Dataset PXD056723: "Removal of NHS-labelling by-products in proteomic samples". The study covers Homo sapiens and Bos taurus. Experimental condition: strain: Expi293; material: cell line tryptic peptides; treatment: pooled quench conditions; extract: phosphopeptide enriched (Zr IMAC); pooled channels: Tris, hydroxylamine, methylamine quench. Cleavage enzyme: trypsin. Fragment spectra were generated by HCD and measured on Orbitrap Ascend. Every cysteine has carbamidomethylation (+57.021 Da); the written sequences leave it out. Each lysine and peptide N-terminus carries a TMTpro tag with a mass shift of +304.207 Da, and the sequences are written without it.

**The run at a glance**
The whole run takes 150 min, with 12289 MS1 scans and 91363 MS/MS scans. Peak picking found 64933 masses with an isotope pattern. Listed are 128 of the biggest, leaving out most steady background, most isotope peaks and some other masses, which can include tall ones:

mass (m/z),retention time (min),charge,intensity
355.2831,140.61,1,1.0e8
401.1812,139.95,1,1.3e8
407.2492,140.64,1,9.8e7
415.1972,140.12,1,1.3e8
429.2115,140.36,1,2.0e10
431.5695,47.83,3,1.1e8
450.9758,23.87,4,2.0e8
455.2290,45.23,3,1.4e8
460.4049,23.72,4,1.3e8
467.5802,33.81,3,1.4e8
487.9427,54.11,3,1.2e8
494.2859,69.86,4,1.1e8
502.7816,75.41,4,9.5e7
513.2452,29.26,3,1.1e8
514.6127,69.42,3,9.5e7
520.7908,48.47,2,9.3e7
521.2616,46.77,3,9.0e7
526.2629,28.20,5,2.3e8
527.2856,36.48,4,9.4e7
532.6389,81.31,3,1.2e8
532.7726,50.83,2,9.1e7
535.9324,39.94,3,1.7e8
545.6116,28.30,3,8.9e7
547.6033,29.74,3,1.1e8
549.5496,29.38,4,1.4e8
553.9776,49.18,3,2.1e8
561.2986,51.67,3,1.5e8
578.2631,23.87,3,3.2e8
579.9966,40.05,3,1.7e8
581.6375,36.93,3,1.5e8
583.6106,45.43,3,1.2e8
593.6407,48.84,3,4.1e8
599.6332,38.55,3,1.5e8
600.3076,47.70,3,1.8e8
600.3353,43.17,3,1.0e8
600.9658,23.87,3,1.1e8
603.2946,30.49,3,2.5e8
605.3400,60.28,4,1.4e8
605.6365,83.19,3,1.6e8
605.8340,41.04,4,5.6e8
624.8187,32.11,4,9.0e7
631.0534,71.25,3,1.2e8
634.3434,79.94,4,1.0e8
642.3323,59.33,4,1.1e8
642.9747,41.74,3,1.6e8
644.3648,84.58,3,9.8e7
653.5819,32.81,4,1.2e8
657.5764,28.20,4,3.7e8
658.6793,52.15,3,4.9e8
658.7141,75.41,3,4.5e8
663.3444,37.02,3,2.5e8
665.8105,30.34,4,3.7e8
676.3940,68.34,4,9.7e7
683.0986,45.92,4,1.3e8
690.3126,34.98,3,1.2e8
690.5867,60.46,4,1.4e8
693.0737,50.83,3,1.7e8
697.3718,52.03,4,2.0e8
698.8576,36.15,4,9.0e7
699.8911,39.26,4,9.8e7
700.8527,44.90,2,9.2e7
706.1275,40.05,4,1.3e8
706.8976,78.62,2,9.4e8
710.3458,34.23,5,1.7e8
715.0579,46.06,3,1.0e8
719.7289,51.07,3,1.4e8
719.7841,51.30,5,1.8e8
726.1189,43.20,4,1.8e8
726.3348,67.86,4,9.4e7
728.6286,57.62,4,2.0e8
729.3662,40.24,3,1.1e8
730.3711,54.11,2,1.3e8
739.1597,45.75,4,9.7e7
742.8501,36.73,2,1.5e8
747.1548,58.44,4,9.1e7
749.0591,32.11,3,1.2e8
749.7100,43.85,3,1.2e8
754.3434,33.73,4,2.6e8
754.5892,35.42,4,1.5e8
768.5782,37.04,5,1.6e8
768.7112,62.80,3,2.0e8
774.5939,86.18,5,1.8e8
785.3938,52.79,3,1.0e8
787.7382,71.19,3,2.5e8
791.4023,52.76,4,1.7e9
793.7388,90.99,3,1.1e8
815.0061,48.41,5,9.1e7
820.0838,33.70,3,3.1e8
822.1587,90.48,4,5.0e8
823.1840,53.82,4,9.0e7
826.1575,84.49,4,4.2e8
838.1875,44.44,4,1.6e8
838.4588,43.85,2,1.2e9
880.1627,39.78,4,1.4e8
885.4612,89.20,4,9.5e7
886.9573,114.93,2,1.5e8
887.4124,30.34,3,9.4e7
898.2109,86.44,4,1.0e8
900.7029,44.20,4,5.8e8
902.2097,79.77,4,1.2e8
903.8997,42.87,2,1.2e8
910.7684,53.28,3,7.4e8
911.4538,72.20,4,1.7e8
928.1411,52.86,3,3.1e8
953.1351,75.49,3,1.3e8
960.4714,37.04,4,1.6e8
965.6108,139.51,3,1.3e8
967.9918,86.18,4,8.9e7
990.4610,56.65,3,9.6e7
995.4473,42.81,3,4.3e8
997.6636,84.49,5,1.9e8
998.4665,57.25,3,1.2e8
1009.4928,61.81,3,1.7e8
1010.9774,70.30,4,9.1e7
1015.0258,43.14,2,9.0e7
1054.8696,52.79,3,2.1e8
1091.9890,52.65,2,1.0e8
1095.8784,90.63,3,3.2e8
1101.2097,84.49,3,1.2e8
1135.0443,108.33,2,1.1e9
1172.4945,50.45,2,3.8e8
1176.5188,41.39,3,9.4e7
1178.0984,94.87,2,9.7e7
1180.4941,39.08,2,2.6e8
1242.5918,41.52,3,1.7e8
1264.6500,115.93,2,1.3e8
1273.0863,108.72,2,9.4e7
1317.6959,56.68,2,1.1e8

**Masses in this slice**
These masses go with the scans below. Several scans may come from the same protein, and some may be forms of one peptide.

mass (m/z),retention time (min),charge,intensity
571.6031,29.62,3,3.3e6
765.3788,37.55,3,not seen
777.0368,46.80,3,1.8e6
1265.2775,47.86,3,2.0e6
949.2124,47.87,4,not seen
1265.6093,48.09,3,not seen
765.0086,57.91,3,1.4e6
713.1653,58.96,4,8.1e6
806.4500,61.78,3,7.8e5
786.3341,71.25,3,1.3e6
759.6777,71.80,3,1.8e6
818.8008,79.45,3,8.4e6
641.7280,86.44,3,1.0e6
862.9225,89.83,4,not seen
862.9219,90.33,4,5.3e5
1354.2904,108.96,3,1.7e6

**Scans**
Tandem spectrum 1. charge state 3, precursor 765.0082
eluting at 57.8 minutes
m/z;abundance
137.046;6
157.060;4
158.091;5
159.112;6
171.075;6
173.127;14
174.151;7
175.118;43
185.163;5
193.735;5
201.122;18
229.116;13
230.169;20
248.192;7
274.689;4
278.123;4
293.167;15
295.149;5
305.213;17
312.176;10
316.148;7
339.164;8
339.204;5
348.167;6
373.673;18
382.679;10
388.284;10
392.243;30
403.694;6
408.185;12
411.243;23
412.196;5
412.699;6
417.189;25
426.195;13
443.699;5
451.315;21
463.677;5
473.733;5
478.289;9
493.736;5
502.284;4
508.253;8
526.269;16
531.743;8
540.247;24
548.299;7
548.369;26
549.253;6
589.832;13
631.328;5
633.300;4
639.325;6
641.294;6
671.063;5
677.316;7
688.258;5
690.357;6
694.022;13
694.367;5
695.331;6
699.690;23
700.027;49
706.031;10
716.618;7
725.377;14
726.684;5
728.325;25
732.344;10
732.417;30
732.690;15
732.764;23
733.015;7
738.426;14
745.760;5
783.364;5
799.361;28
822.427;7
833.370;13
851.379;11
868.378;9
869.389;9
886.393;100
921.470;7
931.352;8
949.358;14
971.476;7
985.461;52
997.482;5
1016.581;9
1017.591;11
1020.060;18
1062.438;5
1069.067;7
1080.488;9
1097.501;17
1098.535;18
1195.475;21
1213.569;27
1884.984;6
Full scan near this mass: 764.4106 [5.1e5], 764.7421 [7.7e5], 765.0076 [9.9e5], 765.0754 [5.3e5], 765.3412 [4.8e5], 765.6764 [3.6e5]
Interpreted peaks:
175.118  y1 +R
312.176  y2 +H
411.243  y3 +V
526.269  y4 +D
641.294  y5 +D
728.325  y6 +S
799.361  y7 +A
886.393  y8 +S
443.699  y8++
985.461  y9 +V
1098.535  y10 +L
1213.569  y11 +D
392.243  b1 +S
1195.475  b8
158.091  y1-NH3
295.149  y2-NH3
508.253  y4-H2O
868.378  y8-H2O
548.299  b3-H3PO4
695.331  b4-H3PO4
869.389  b6-H3PO4
949.358  b6-H2O
1062.438  b7-H2O
1097.501  b8-H3PO4
732.344  precursor-H3PO4+++
316.148  internal SID
305.213  intact tag
First choice: SS(ph)SM(ox)SSIDLVSASDDVHR (prob. 50%); alternatively SSS(ph)M(ox)SSIDLVSASDDVHR (prob. 40%)
Too few site-determining ions to place the modification firmly.

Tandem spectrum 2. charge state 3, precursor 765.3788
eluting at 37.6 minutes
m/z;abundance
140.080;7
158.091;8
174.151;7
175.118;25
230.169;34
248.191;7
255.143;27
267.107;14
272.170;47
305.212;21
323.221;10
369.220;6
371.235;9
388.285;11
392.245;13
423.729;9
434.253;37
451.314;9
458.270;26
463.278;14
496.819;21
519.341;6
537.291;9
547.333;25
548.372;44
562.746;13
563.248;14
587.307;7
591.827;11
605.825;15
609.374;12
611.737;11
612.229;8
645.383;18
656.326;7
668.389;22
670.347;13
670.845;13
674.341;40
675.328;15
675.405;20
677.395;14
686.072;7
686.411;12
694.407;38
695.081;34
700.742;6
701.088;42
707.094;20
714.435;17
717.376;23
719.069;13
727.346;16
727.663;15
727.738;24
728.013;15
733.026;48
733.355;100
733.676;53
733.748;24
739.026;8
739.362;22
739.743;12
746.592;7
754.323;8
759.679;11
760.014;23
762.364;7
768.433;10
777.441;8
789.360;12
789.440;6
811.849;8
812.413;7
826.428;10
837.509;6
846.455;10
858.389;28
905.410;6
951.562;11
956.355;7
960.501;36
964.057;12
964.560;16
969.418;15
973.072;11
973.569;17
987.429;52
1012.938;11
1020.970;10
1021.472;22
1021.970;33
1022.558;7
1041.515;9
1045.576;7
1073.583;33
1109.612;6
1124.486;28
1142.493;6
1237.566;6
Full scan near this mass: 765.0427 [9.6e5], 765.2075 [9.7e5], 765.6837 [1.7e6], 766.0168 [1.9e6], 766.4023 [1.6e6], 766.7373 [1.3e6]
Interpreted peaks:
175.118  y1 +R
717.376  y6
1124.486  y9 +T(ph)PE
562.746  y9++
1237.566  y10 +L
434.253  b1 +E
547.333  b2 +L
675.405  b3 +Q
158.091  y1-NH3
519.341  a2
305.212  intact tag
563.248  y9++ isotope
First choice: ELQREPLT(ph)PEEVQSVR (prob. 40%); alternatively ELQREPLTPEEVQS(ph)VR (prob. 10%); alternatively something else (prob. 50%)
Too few site-determining ions to place the modification firmly.

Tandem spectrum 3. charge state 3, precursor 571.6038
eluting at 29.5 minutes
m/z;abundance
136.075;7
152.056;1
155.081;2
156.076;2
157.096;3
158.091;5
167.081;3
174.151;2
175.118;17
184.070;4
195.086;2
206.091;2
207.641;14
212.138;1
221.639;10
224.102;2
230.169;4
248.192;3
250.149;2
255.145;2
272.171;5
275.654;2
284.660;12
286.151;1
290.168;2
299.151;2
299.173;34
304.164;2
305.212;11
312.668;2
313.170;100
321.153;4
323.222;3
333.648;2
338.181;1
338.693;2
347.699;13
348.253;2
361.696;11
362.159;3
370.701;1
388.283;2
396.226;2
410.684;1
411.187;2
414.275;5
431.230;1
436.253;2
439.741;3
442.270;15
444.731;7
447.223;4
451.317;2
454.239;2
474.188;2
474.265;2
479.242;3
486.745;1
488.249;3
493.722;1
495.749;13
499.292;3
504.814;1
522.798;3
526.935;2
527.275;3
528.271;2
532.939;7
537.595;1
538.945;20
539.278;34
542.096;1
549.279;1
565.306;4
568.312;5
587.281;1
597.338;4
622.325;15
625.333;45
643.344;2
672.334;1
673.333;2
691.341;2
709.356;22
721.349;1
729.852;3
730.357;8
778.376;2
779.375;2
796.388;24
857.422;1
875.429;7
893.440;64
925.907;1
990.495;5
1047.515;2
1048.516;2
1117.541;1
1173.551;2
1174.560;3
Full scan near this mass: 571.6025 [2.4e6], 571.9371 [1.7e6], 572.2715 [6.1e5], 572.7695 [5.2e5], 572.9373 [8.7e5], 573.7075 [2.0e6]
Interpreted peaks:
175.118  y1 +R
338.181  y2 +Y
565.306  y5 +GGL
622.325  y6 +G
709.356  y7 +S
796.388  y8 +S
893.440  y9 +P
447.223  y9++
990.495  y10 +P
495.749  y10++
1047.515  y11 +G
442.270  b1 +H
221.639  b1++
499.292  b2 +G
250.149  b2++
333.648  b3++ +S(ph)
362.159  b4++ +G
410.684  b5++ +P
158.091  y1-NH3
321.153  y2-NH3
691.341  y7-H2O
778.376  y8-H2O
875.429  y9-H2O
486.745  y10-H2O++
1173.551  y13-H3PO4
587.281  y13-H3PO4++
568.312  b3-H3PO4
284.660  b3-H3PO4++
625.333  b4-H3PO4
313.170  b4-H3PO4++
361.696  b5-H3PO4++
493.722  b7-H2O++
414.275  a1
538.945  precursor-H3PO4+++
155.081  internal GP
136.075  imm Y
305.212  intact tag
539.278  precursor-H3PO4+++ isotope
1048.516  y11 isotope
First choice: HGS(ph)GPPSSGGGLYR (prob. 99%)

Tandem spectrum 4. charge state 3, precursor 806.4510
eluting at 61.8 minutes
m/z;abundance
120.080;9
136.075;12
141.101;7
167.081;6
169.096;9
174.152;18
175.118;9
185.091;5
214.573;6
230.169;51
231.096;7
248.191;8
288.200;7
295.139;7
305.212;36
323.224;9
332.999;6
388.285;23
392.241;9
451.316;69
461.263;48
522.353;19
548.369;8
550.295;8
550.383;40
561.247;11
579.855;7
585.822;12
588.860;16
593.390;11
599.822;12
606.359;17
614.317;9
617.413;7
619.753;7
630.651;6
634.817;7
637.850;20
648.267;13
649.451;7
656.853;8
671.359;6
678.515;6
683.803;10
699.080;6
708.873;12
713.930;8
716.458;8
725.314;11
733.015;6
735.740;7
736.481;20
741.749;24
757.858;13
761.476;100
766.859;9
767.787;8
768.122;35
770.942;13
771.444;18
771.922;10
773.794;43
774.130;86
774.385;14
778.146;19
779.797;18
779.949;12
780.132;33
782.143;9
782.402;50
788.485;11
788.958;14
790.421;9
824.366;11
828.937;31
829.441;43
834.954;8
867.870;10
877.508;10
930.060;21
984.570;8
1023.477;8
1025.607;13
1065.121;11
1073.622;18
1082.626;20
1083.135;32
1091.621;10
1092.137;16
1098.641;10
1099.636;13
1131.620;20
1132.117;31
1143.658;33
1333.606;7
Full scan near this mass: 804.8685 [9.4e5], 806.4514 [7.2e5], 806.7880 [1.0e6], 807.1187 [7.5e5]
Interpreted peaks:
451.316  y1 +K
522.353  y2 +A
593.390  y3 +A
761.476  y5 +PA
1143.658  y9
788.485  y10++ +K
930.060  y13++ +PSV
392.241  b1 +S
637.850  b6++
828.937  b10++
461.263  b2-H3PO4
725.314  b4-H2O
588.860  b6-H3PO4++
779.949  b10-H3PO4++
773.794  precursor-H3PO4+++
716.458  internal PSVK
305.212  intact tag
774.130  precursor-H3PO4+++ isotope
829.441  b10++ isotope
First choice: SS(ph)PSVKPAVDPAAAK (prob. 98%)

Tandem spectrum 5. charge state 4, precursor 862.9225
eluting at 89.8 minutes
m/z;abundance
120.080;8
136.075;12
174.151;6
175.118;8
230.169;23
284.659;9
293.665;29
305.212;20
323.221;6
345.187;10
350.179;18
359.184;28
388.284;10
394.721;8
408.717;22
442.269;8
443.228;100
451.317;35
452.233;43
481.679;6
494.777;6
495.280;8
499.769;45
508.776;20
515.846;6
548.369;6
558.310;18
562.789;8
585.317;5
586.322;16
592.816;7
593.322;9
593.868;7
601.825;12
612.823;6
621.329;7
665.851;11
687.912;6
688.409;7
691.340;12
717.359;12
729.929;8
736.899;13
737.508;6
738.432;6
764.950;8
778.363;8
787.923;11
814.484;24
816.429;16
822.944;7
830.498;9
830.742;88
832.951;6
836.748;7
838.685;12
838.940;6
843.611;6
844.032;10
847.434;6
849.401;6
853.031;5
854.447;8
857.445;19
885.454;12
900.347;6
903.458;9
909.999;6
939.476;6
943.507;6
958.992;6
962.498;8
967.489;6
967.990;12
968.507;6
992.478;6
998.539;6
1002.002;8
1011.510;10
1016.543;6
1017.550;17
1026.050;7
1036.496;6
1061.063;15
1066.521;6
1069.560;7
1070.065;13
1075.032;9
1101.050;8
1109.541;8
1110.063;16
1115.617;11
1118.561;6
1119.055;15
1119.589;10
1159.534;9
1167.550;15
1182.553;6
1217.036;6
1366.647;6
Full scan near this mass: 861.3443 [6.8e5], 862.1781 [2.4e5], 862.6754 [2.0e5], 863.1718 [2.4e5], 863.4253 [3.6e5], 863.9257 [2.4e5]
Interpreted peaks:
451.317  y1 +K
515.846  y3++ +FK
736.899  y7++
822.944  y9++ +AT
1167.550  y16++
442.269  b1 +H
586.322  b3 +GS
293.665  b3++
717.359  b4 +M
359.184  b4++
816.429  b5 +V
408.717  b5++
903.458  b6 +S
452.233  b6++
1016.543  b7 +L
508.776  b7++
1115.617  b8 +V
558.310  b8++
601.825  b9++ +S
665.851  b11++ +GA
593.868  y5-H3PO4++
687.912  y7-H3PO4++
738.432  y8-H3PO4++
857.445  y10-H3PO4++
967.489  y12-H3PO4++
1075.032  y15-H3PO4++
1118.561  y16-H3PO4++
284.659  b3-H2O++
350.179  b4-H2O++
885.454  b6-H2O
443.228  b6-H2O++
998.539  b7-H2O
499.769  b7-H2O++
592.816  b9-H2O++
621.329  b10-H2O++
120.080  imm F
136.075  imm Y
305.212  intact tag
593.322  b9-H2O++ isotope
688.409  y7-H3PO4++ isotope
967.990  y12-H3PO4++ isotope
1119.055  y16-H3PO4++ isotope
First choice: HGSMVSLVSGASGYS(ph)ATSTS(ph)SFKK (prob. 35%); alternatively HGSMVSLVSGASGYS(ph)ATSTSS(ph)FKK (prob. 30%); alternatively HGSMVSLVSGASGYS(ph)ATS(ph)TSSFKK (prob. 15%); alternatively HGSMVSLVSGASGYS(ph)ATST(ph)SSFKK (prob. 5%); alternatively something else (prob. 15%)
Too few site-determining ions to place the modification firmly.

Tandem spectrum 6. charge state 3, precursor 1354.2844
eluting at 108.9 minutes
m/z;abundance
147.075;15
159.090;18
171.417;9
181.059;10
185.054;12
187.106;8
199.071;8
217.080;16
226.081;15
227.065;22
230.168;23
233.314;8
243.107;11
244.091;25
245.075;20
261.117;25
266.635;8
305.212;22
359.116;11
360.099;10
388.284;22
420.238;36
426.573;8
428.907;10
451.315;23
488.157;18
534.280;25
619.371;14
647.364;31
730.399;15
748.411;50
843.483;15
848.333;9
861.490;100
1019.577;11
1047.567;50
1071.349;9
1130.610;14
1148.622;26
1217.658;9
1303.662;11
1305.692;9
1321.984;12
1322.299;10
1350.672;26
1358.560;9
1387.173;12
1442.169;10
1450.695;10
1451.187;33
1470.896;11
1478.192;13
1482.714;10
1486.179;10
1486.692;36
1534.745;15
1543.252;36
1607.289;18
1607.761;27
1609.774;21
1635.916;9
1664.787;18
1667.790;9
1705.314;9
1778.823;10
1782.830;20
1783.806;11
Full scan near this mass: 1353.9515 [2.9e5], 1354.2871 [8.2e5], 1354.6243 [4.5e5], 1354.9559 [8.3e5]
Interpreted peaks:
147.075  y1 +Q
261.117  y2 +N
848.333  y7
420.238  b1 +D
534.280  b2 +N
647.364  b3 +L
748.411  b4 +T
861.490  b5 +L
1047.567  b6 +W
1148.622  b7 +T
1350.672  b9 +SD
1609.774  b11 +MQ
1451.187  b20++
1486.692  b21++ +A
1543.252  b22++ +L
1607.289  b23++ +Q
1664.787  b24++ +D
1778.823  b26++ +VE
243.107  y2-H2O
244.091  y2-NH3
488.157  y4-NH3
730.399  b4-H2O
843.483  b5-H2O
1130.610  b7-H2O
1217.658  b8-H2O
1442.169  b20-H2O++
1478.192  b21-NH3++
1534.745  b22-NH3++
1705.314  b25-H2O++
619.371  a3
1019.577  a6
217.080  internal ED-CO
227.065  internal ED-H2O
245.075  internal ED
359.116  internal DEN
159.090  imm W
305.212  intact tag
First choice: DNLTLWTSDMQGDGEEQN(deam)KEALQDVEDENQ (prob. 35%); alternatively DNLTLWTSDMQGDGEEQ(deam)NKEALQDVEDENQ (prob. 25%); alternatively DNLTLWTSDMQ(deam)GDGEEQNKEALQDVEDENQ (prob. 20%); alternatively something else (prob. 20%)
Too few site-determining ions to place the modification firmly.

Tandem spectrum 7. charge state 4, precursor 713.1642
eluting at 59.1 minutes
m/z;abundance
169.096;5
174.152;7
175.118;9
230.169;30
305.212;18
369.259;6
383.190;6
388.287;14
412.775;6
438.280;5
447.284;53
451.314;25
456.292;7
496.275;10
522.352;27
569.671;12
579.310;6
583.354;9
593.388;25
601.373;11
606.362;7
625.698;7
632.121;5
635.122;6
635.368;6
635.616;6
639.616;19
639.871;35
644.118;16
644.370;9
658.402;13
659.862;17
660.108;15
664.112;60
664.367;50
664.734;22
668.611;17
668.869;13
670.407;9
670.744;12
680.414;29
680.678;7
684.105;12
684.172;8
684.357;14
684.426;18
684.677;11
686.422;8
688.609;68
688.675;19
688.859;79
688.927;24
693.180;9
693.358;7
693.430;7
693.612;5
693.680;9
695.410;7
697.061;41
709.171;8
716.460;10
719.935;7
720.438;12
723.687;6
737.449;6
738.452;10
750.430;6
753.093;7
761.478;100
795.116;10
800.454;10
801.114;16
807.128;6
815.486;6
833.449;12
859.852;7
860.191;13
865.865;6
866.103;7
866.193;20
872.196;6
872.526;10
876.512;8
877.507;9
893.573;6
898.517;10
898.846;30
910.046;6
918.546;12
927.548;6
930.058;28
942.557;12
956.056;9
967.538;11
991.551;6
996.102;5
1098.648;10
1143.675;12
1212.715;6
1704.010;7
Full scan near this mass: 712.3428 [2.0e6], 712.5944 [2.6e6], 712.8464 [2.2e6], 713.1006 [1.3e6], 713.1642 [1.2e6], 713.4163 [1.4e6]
Against scan 4, the neutral mass is about 432.30 Da heavier. Shared peaks include scan 4's y1, y2, y3, y5, y9 and y13++.
Interpreted peaks:
451.314  y1 +K
522.352  y2 +A
593.388  y3 +A
761.478  y5 +PA
876.512  y6 +D
1143.675  y9 +PAV
930.058  y13++
369.259  b1++ +K
412.775  b2++ +S
991.551  b3 +S(ph)
496.275  b3++
569.671  b7+++
625.698  b9+++ +PA
697.061  b11+++ +VD
753.093  b13+++ +PA
800.454  b15+++ +AA
872.526  y12-H2O++
893.573  b3-H3PO4
447.284  b3-H3PO4++
579.310  b5-H2O++
996.102  b11-H3PO4++
688.675  precursor-H3PO4++++
383.190  internal PAVD
716.460  internal PSVK
305.212  intact tag
688.927  precursor-H3PO4++++ isotope
First choice: KSS(ph)PSVKPAVDPAAAK (prob. 98%)

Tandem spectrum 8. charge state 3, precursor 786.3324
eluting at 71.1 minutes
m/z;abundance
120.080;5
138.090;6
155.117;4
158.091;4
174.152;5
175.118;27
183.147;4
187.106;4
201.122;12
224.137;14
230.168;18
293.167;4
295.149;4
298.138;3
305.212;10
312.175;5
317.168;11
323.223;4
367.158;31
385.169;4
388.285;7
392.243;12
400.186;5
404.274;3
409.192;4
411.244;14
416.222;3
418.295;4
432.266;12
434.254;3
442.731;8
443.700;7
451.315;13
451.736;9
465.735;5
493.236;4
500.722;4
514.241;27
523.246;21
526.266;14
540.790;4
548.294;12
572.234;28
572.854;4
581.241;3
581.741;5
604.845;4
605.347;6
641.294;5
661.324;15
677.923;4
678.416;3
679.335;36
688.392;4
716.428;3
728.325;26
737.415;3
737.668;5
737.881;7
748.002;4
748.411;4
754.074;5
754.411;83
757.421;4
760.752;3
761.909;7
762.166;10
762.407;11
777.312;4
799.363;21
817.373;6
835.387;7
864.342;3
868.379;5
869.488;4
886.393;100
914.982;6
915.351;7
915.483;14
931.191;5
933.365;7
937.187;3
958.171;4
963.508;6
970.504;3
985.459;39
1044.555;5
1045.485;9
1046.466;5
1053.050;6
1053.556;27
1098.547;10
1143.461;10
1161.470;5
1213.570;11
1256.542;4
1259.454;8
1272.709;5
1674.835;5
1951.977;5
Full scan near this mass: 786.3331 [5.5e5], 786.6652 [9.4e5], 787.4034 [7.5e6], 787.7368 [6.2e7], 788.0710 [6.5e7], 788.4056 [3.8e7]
Interpreted peaks:
175.118  y1 +R
312.175  y2 +H
411.244  y3 +V
526.266  y4 +D
641.294  y5 +D
728.325  y6 +S
799.363  y7 +A
400.186  y7++
886.393  y8 +S
443.700  y8++
985.459  y9 +V
493.236  y9++
1098.547  y10 +L
1213.570  y11 +D
392.243  b1 +S
777.312  b4 +SS(ph)M
864.342  b5 +S
1259.454  b8 +S(ph)ID
158.091  y1-NH3
295.149  y2-NH3
868.379  y8-H2O
548.294  b3-H3PO4
679.335  b4-H3PO4
933.365  b6-H3PO4
1161.470  b8-H3PO4
305.212  intact tag
First choice: SSS(ph)MSS(ph)IDLVSASDDVHR (prob. 55%); alternatively SS(ph)SMSS(ph)IDLVSASDDVHR (prob. 35%)
Too few site-determining ions to place the modification firmly.

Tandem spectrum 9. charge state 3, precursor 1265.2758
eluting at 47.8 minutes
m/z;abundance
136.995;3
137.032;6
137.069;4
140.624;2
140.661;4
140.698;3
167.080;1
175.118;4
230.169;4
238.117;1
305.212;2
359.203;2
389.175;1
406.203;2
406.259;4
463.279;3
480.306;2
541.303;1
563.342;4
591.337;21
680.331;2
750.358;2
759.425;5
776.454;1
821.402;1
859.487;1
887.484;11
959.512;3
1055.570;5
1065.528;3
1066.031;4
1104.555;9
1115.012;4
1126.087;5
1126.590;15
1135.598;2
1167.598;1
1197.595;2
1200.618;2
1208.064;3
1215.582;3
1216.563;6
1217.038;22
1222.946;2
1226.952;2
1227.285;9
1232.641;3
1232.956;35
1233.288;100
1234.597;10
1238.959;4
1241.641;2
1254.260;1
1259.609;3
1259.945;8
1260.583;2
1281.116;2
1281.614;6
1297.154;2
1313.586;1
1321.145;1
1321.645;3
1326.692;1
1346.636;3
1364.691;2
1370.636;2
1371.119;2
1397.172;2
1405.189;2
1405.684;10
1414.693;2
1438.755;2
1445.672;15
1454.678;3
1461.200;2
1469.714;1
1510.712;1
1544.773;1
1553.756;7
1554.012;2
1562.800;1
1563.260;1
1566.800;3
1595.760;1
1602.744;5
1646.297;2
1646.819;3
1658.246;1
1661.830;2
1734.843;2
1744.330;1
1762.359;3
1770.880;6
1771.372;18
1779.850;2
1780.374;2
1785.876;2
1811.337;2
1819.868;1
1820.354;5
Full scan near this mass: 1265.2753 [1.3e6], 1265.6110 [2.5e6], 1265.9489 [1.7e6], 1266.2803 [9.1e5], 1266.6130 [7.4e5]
Interpreted peaks:
175.118  y1 +R
406.203  y4 +GSS
821.402  y9
1104.555  y12 +PSV
1445.672  y15 +PDE
406.259  b1 +T
463.279  b2 +G
591.337  b3 +Q
759.425  b5 +PA
887.484  b6 +Q
1055.570  b8 +PA
1438.755  b12
1566.800  b13 +Q
1281.116  b22++
389.175  y4-NH3
1215.582  y13-H2O
1216.563  y13-NH3
1779.850  y19-H3PO4
1065.528  y22-H3PO4++
1321.145  y27-H3PO4++
1405.189  y29-H3PO4++
1135.598  b9-NH3
1646.819  b14-NH3
1126.087  b20-H3PO4++
563.342  a3
859.487  a6
1259.609  precursor-NH3+++
305.212  intact tag
1066.031  y22-H3PO4++ isotope
1259.945  precursor-NH3+++ isotope
1281.614  b22++ isotope
1321.645  y27-H3PO4++ isotope
First choice: TGQPAQPAPSAQQPPRPPAS(ph)PDEPSVAASSVGSSR (prob. 99%)

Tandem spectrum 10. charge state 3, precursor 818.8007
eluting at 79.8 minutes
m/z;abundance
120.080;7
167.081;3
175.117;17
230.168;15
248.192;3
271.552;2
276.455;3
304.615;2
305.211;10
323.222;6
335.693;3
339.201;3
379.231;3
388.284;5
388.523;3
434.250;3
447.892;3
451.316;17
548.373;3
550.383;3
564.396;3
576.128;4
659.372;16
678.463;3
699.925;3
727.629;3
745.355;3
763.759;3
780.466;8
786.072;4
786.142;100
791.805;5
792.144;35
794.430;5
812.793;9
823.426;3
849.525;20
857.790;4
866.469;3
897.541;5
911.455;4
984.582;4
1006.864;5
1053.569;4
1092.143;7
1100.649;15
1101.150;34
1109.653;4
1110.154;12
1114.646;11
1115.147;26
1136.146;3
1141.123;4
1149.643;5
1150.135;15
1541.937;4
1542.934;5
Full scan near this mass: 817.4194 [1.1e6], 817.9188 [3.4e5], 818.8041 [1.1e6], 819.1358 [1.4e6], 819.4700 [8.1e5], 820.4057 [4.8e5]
Interpreted peaks: -
First choice: no confident match

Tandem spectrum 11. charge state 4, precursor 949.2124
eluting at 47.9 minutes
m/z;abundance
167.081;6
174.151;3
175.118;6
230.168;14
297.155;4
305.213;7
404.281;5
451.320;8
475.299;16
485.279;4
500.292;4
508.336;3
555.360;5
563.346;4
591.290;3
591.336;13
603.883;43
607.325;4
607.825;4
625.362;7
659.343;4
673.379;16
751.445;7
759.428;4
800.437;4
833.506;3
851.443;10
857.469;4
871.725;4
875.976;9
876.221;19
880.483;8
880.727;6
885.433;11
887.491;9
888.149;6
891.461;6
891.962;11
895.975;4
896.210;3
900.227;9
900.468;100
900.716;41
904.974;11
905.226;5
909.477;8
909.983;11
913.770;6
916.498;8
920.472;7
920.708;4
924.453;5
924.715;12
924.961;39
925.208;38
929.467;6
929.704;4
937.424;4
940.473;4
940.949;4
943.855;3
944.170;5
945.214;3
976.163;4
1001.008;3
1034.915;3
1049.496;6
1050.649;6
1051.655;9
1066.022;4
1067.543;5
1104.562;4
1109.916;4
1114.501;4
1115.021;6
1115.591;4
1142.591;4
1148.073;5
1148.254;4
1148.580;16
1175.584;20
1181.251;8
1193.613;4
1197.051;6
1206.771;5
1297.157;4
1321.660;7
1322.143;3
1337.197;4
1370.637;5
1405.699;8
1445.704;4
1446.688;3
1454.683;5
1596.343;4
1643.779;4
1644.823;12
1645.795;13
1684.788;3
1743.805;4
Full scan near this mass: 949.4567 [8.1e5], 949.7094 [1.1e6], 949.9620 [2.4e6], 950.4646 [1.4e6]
The same neutral mass as scan 9, at another charge and at about the same time. The peaks in common include scan 9's b3, b5, b6, y1 and y12.
Interpreted peaks:
175.118  y1 +R
920.472  y10
1104.562  y12 +PS
1445.704  y15 +PDE
1114.501  y22++
913.770  y27+++
937.424  y28+++ +A
591.336  b3 +TGQ
759.428  b5 +PA
887.491  b6 +Q
1193.613  y24-H3PO4++
1645.795  y34-H3PO4++
563.346  a3
924.715  precursor-H3PO4++++
305.213  intact tag
924.961  precursor-H3PO4++++ isotope
925.208  precursor-H3PO4++++ 2nd isotope
First choice: TGQPAQPAPSAQQPPRPPAS(ph)PDEPSVAASSVGSSR (prob. 70%); alternatively TGQPAQPAPS(ph)AQQPPRPPASPDEPSVAASSVGSSR (prob. 15%); alternatively something else (prob. 15%)
Too few site-determining ions to place the modification firmly.

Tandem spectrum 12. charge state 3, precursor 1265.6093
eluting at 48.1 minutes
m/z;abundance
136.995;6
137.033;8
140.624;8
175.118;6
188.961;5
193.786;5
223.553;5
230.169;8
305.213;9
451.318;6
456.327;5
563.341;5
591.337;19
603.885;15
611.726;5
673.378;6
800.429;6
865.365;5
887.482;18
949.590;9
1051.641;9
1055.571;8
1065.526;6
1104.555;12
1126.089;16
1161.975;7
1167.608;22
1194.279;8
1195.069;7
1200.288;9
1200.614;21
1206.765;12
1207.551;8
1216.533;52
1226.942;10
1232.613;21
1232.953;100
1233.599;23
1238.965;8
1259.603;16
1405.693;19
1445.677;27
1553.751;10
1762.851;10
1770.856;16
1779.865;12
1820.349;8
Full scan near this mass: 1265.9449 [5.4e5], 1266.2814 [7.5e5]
Interpreted peaks:
175.118  y1 +R
1104.555  y12
1233.599  y13 +E
1445.677  y15 +PD
591.337  b3 +TGQ
887.482  b6 +PAQ
1055.571  b8 +PA
1065.526  y22-H3PO4++
1126.089  b20-H3PO4++
563.341  a3
1232.613  precursor-H3PO4+++
1259.603  precursor-NH3+++
305.213  intact tag
1232.953  precursor-H3PO4+++ isotope
First choice: TGQPAQPAPSAQQPPRPPAS(ph)PDEPSVAASSVGSSR isolated at M+1 (prob. 90%)

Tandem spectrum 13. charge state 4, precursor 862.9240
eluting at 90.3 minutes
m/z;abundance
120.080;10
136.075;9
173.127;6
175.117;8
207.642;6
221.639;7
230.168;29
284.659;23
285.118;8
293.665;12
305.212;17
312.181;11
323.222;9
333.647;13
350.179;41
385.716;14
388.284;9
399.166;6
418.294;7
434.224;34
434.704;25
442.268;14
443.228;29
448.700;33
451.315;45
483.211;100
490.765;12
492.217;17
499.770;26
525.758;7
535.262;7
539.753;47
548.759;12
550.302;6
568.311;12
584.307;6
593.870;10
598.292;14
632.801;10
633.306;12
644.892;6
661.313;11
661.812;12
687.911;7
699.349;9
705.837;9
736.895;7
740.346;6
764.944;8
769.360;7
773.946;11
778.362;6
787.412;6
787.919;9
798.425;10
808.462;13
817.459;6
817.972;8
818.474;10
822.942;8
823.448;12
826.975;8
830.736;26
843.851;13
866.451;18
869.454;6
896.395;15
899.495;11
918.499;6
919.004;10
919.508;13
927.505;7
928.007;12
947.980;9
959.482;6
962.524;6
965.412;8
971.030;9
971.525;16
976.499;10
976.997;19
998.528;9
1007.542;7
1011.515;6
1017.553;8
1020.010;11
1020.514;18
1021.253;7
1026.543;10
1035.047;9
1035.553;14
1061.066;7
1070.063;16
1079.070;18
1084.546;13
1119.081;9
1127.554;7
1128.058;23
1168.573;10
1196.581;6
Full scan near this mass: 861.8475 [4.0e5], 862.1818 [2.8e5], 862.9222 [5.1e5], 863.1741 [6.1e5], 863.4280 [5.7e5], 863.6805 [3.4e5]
Interpreted peaks:
451.315  y1 +K
736.895  y7++
787.412  y8++ +T
822.942  y9++ +A
866.451  y10++ +S
947.980  y11++ +Y
976.499  y12++ +G
1020.010  y13++ +S
1127.554  y16++ +SGA
442.268  b1 +H
221.639  b1++
333.647  b3++ +GS(ph)
399.166  b4++ +M
896.395  b5 +V
448.700  b5++
492.217  b6++ +S
548.759  b7++ +L
598.292  b8++ +V
705.837  b11++ +SGA
593.870  y5-H3PO4++
687.911  y7-H3PO4++
773.946  y9-H3PO4++
817.459  y10-H3PO4++
927.505  y12-H3PO4++
971.030  y13-H3PO4++
1035.047  y15-H3PO4++
1168.573  y17-NH3++
568.311  b3-H3PO4
284.659  b3-H3PO4++
699.349  b4-H3PO4
350.179  b4-H3PO4++
798.425  b5-H3PO4
965.412  b6-H2O
443.228  b6-H3PO4++
483.211  b6-H2O++
998.528  b7-H3PO4
499.770  b7-H3PO4++
539.753  b7-H2O++
632.801  b9-H2O++
661.313  b10-H2O++
740.346  b12-H2O++
120.080  imm F
136.075  imm Y
305.212  intact tag
633.306  b9-H2O++ isotope
661.812  b10-H2O++ isotope
787.919  y8++ isotope
823.448  y9++ isotope
928.007  y12-H3PO4++ isotope
971.525  y13-H3PO4++ isotope
976.997  y12++ isotope
1020.514  y13++ isotope
1035.553  y15-H3PO4++ isotope
First choice: HGS(ph)MVSLVSGASGYSATSTS(ph)SFKK (prob. 45%); alternatively HGS(ph)MVSLVSGASGYSATSTSS(ph)FKK (prob. 30%); alternatively HGS(ph)MVSLVSGASGYSATS(ph)TSSFKK (prob. 15%); alternatively HGS(ph)MVSLVSGASGYSATST(ph)SSFKK (prob. 5%)
Too few site-determining ions to place the modification firmly.

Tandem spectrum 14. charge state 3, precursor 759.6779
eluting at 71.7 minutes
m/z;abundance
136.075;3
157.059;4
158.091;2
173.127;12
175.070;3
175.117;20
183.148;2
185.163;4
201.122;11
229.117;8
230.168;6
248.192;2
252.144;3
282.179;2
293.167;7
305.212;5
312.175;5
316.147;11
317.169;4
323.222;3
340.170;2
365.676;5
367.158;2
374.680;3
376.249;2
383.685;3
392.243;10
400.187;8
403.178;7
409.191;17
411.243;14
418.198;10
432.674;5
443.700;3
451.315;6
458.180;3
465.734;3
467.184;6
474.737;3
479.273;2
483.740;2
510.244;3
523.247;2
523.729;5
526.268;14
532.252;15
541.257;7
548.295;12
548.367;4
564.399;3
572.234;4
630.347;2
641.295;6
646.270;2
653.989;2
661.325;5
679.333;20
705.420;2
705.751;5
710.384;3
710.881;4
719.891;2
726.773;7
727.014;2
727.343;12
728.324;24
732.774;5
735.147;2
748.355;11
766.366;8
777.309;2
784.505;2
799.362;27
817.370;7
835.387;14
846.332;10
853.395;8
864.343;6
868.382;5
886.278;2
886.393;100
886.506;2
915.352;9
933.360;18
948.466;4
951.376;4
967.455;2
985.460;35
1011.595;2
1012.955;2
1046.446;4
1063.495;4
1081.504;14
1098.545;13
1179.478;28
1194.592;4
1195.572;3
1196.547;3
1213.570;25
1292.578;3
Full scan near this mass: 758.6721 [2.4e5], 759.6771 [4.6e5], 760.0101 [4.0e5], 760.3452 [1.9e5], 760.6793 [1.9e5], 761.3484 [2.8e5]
Interpreted peaks:
175.117  y1 +R
312.175  y2 +H
411.243  y3 +V
526.268  y4 +D
641.295  y5 +D
728.324  y6 +S
799.362  y7 +A
400.187  y7++
886.393  y8 +S
443.700  y8++
985.460  y9 +V
1098.545  y10 +L
1213.570  y11 +D
392.243  b1 +S
479.273  b2 +S
646.270  b3 +S(ph)
777.309  b4 +M
864.343  b5 +S
951.376  b6 +S
1179.478  b8 +ID
158.091  y1-NH3
868.382  y8-H2O
967.455  y9-H2O
541.257  y10-NH3++
1196.547  y11-NH3
548.295  b3-H3PO4
679.333  b4-H3PO4
766.366  b5-H3PO4
846.332  b5-H2O
853.395  b6-H3PO4
933.360  b6-H2O
1046.446  b7-H2O
1081.504  b8-H3PO4
1194.592  b9-H3PO4
727.014  precursor-H3PO4+++
157.059  internal SS-H2O
173.127  internal SI-CO
175.070  internal SS
201.122  internal SI
229.117  internal ID
316.147  internal SID
403.178  internal SSID
467.184  internal DDVH
305.212  intact tag
First choice: SSS(ph)MSSIDLVSASDDVHR (prob. 90%); alternatively SS(ph)SMSSIDLVSASDDVHR (prob. 5%)
Too few site-determining ions to place the modification firmly.

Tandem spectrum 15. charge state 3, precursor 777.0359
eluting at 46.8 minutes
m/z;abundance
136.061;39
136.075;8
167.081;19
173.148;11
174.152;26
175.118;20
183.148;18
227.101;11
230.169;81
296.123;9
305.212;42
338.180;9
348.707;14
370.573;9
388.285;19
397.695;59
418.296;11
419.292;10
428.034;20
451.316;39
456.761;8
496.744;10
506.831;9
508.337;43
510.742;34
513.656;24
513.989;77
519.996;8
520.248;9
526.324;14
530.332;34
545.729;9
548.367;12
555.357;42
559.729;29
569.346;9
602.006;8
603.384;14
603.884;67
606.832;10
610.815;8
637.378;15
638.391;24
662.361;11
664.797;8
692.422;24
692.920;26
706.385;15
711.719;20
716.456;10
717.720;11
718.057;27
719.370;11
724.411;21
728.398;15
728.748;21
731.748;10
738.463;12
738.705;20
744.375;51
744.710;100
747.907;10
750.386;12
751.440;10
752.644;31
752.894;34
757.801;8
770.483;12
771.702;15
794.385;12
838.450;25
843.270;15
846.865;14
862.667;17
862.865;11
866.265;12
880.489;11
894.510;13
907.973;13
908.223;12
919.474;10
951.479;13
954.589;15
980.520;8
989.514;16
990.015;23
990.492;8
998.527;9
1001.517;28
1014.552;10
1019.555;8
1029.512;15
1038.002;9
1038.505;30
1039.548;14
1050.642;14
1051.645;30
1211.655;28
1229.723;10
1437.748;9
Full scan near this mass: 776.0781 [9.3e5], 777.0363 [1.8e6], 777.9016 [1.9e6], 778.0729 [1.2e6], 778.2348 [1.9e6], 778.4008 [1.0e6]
Interpreted peaks:
451.316  y1 +K
508.337  y2 +G
637.378  y3 +E
838.450  y5 +SN
846.865  b11++
510.742  b5-H2O++
744.375  precursor-H3PO4+++
305.212  intact tag
744.710  precursor-H3PO4+++ isotope
First choice: RICS(ph)HHGVCSNEGK (prob. 85%); alternatively something else (prob. 15%)

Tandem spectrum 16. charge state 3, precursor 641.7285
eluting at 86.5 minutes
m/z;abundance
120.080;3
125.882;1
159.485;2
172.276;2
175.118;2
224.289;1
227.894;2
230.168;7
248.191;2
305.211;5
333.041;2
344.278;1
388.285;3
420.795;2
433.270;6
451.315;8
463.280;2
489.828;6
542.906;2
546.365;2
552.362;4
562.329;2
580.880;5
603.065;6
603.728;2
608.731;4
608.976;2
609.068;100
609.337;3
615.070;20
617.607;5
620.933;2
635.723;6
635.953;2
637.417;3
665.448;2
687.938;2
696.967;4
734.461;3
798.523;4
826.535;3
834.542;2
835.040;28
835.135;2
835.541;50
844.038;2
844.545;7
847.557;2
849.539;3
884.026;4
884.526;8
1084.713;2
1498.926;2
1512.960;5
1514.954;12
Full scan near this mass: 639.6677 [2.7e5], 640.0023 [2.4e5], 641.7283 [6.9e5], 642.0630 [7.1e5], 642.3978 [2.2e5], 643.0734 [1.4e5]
Interpreted peaks:
451.315  y1 +K
552.362  y2 +T
665.448  y3 +I
433.270  b1 +Q
489.828  b3++ +LK
546.365  b4++ +L
734.461  y4-H3PO4
847.557  y5-H3PO4
696.967  y7-H3PO4++
580.880  b5-H3PO4++
637.417  b6-H3PO4++
687.938  b7-H3PO4++
609.068  precursor-H3PO4+++
635.723  precursor-H2O+++
305.211  intact tag
First choice: QLKLS(ph)ITK (prob. 99%)

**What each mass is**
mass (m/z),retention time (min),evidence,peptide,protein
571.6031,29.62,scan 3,HGS(ph)GPPSSGGGLYR,CBX8
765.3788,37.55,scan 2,ELQREPLT(ph)PEEVQSVR (only a guess),"CIAPIN1, if the peptide is right"
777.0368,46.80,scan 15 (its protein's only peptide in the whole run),RICS(ph)HHGVCSNEGK,ADAM11 (rests on one peptide)
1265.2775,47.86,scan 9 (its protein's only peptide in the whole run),TGQPAQPAPSAQQPPRPPAS(ph)PDEPSVAASSVGSSR,MTCL2 (rests on one peptide)
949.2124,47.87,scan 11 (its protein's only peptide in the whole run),TGQPAQPAPSAQQPPRPPAS(ph)PDEPSVAASSVGSSR (site uncertain),MTCL2 (rests on one peptide)
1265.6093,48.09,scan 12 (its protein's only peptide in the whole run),TGQPAQPAPSAQQPPRPPAS(ph)PDEPSVAASSVGSSR isolated at M+1,MTCL2 (rests on one peptide)
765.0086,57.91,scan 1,SS(ph)SM(ox)SSIDLVSASDDVHR (site uncertain),CERT1
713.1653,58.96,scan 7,KSS(ph)PSVKPAVDPAAAK,CIAPIN1
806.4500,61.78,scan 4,SS(ph)PSVKPAVDPAAAK,CIAPIN1
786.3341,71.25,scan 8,SSS(ph)MSS(ph)IDLVSASDDVHR (site uncertain),CERT1
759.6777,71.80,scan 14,SSS(ph)MSSIDLVSASDDVHR (site uncertain),CERT1
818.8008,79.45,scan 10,not assigned,-
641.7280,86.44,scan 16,QLKLS(ph)ITK,CIAPIN1
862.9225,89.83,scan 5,HGSMVSLVSGASGYS(ph)ATSTS(ph)SFKK (site uncertain),CERT1
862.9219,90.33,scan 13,HGS(ph)MVSLVSGASGYSATSTS(ph)SFKK (site uncertain),CERT1
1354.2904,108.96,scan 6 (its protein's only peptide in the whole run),DNLTLWTSDMQGDGEEQN(deam)KEALQDVEDENQ (site uncertain),YWHAE (rests on one peptide)

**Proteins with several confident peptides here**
- Scans 1, 5, 8, 13 and 14: 2 peptides of Ceramide transfer protein (CERT1, Q9Y5P4). These scans cover residues 130-153 and 375-392 of its 624 residues.
- Scans 4, 7 and 16: 3 peptides of Anamorsin (CIAPIN1, Q6FI81). These scans cover residues 173-196 of its 312 residues. Scan 2 may belong here too.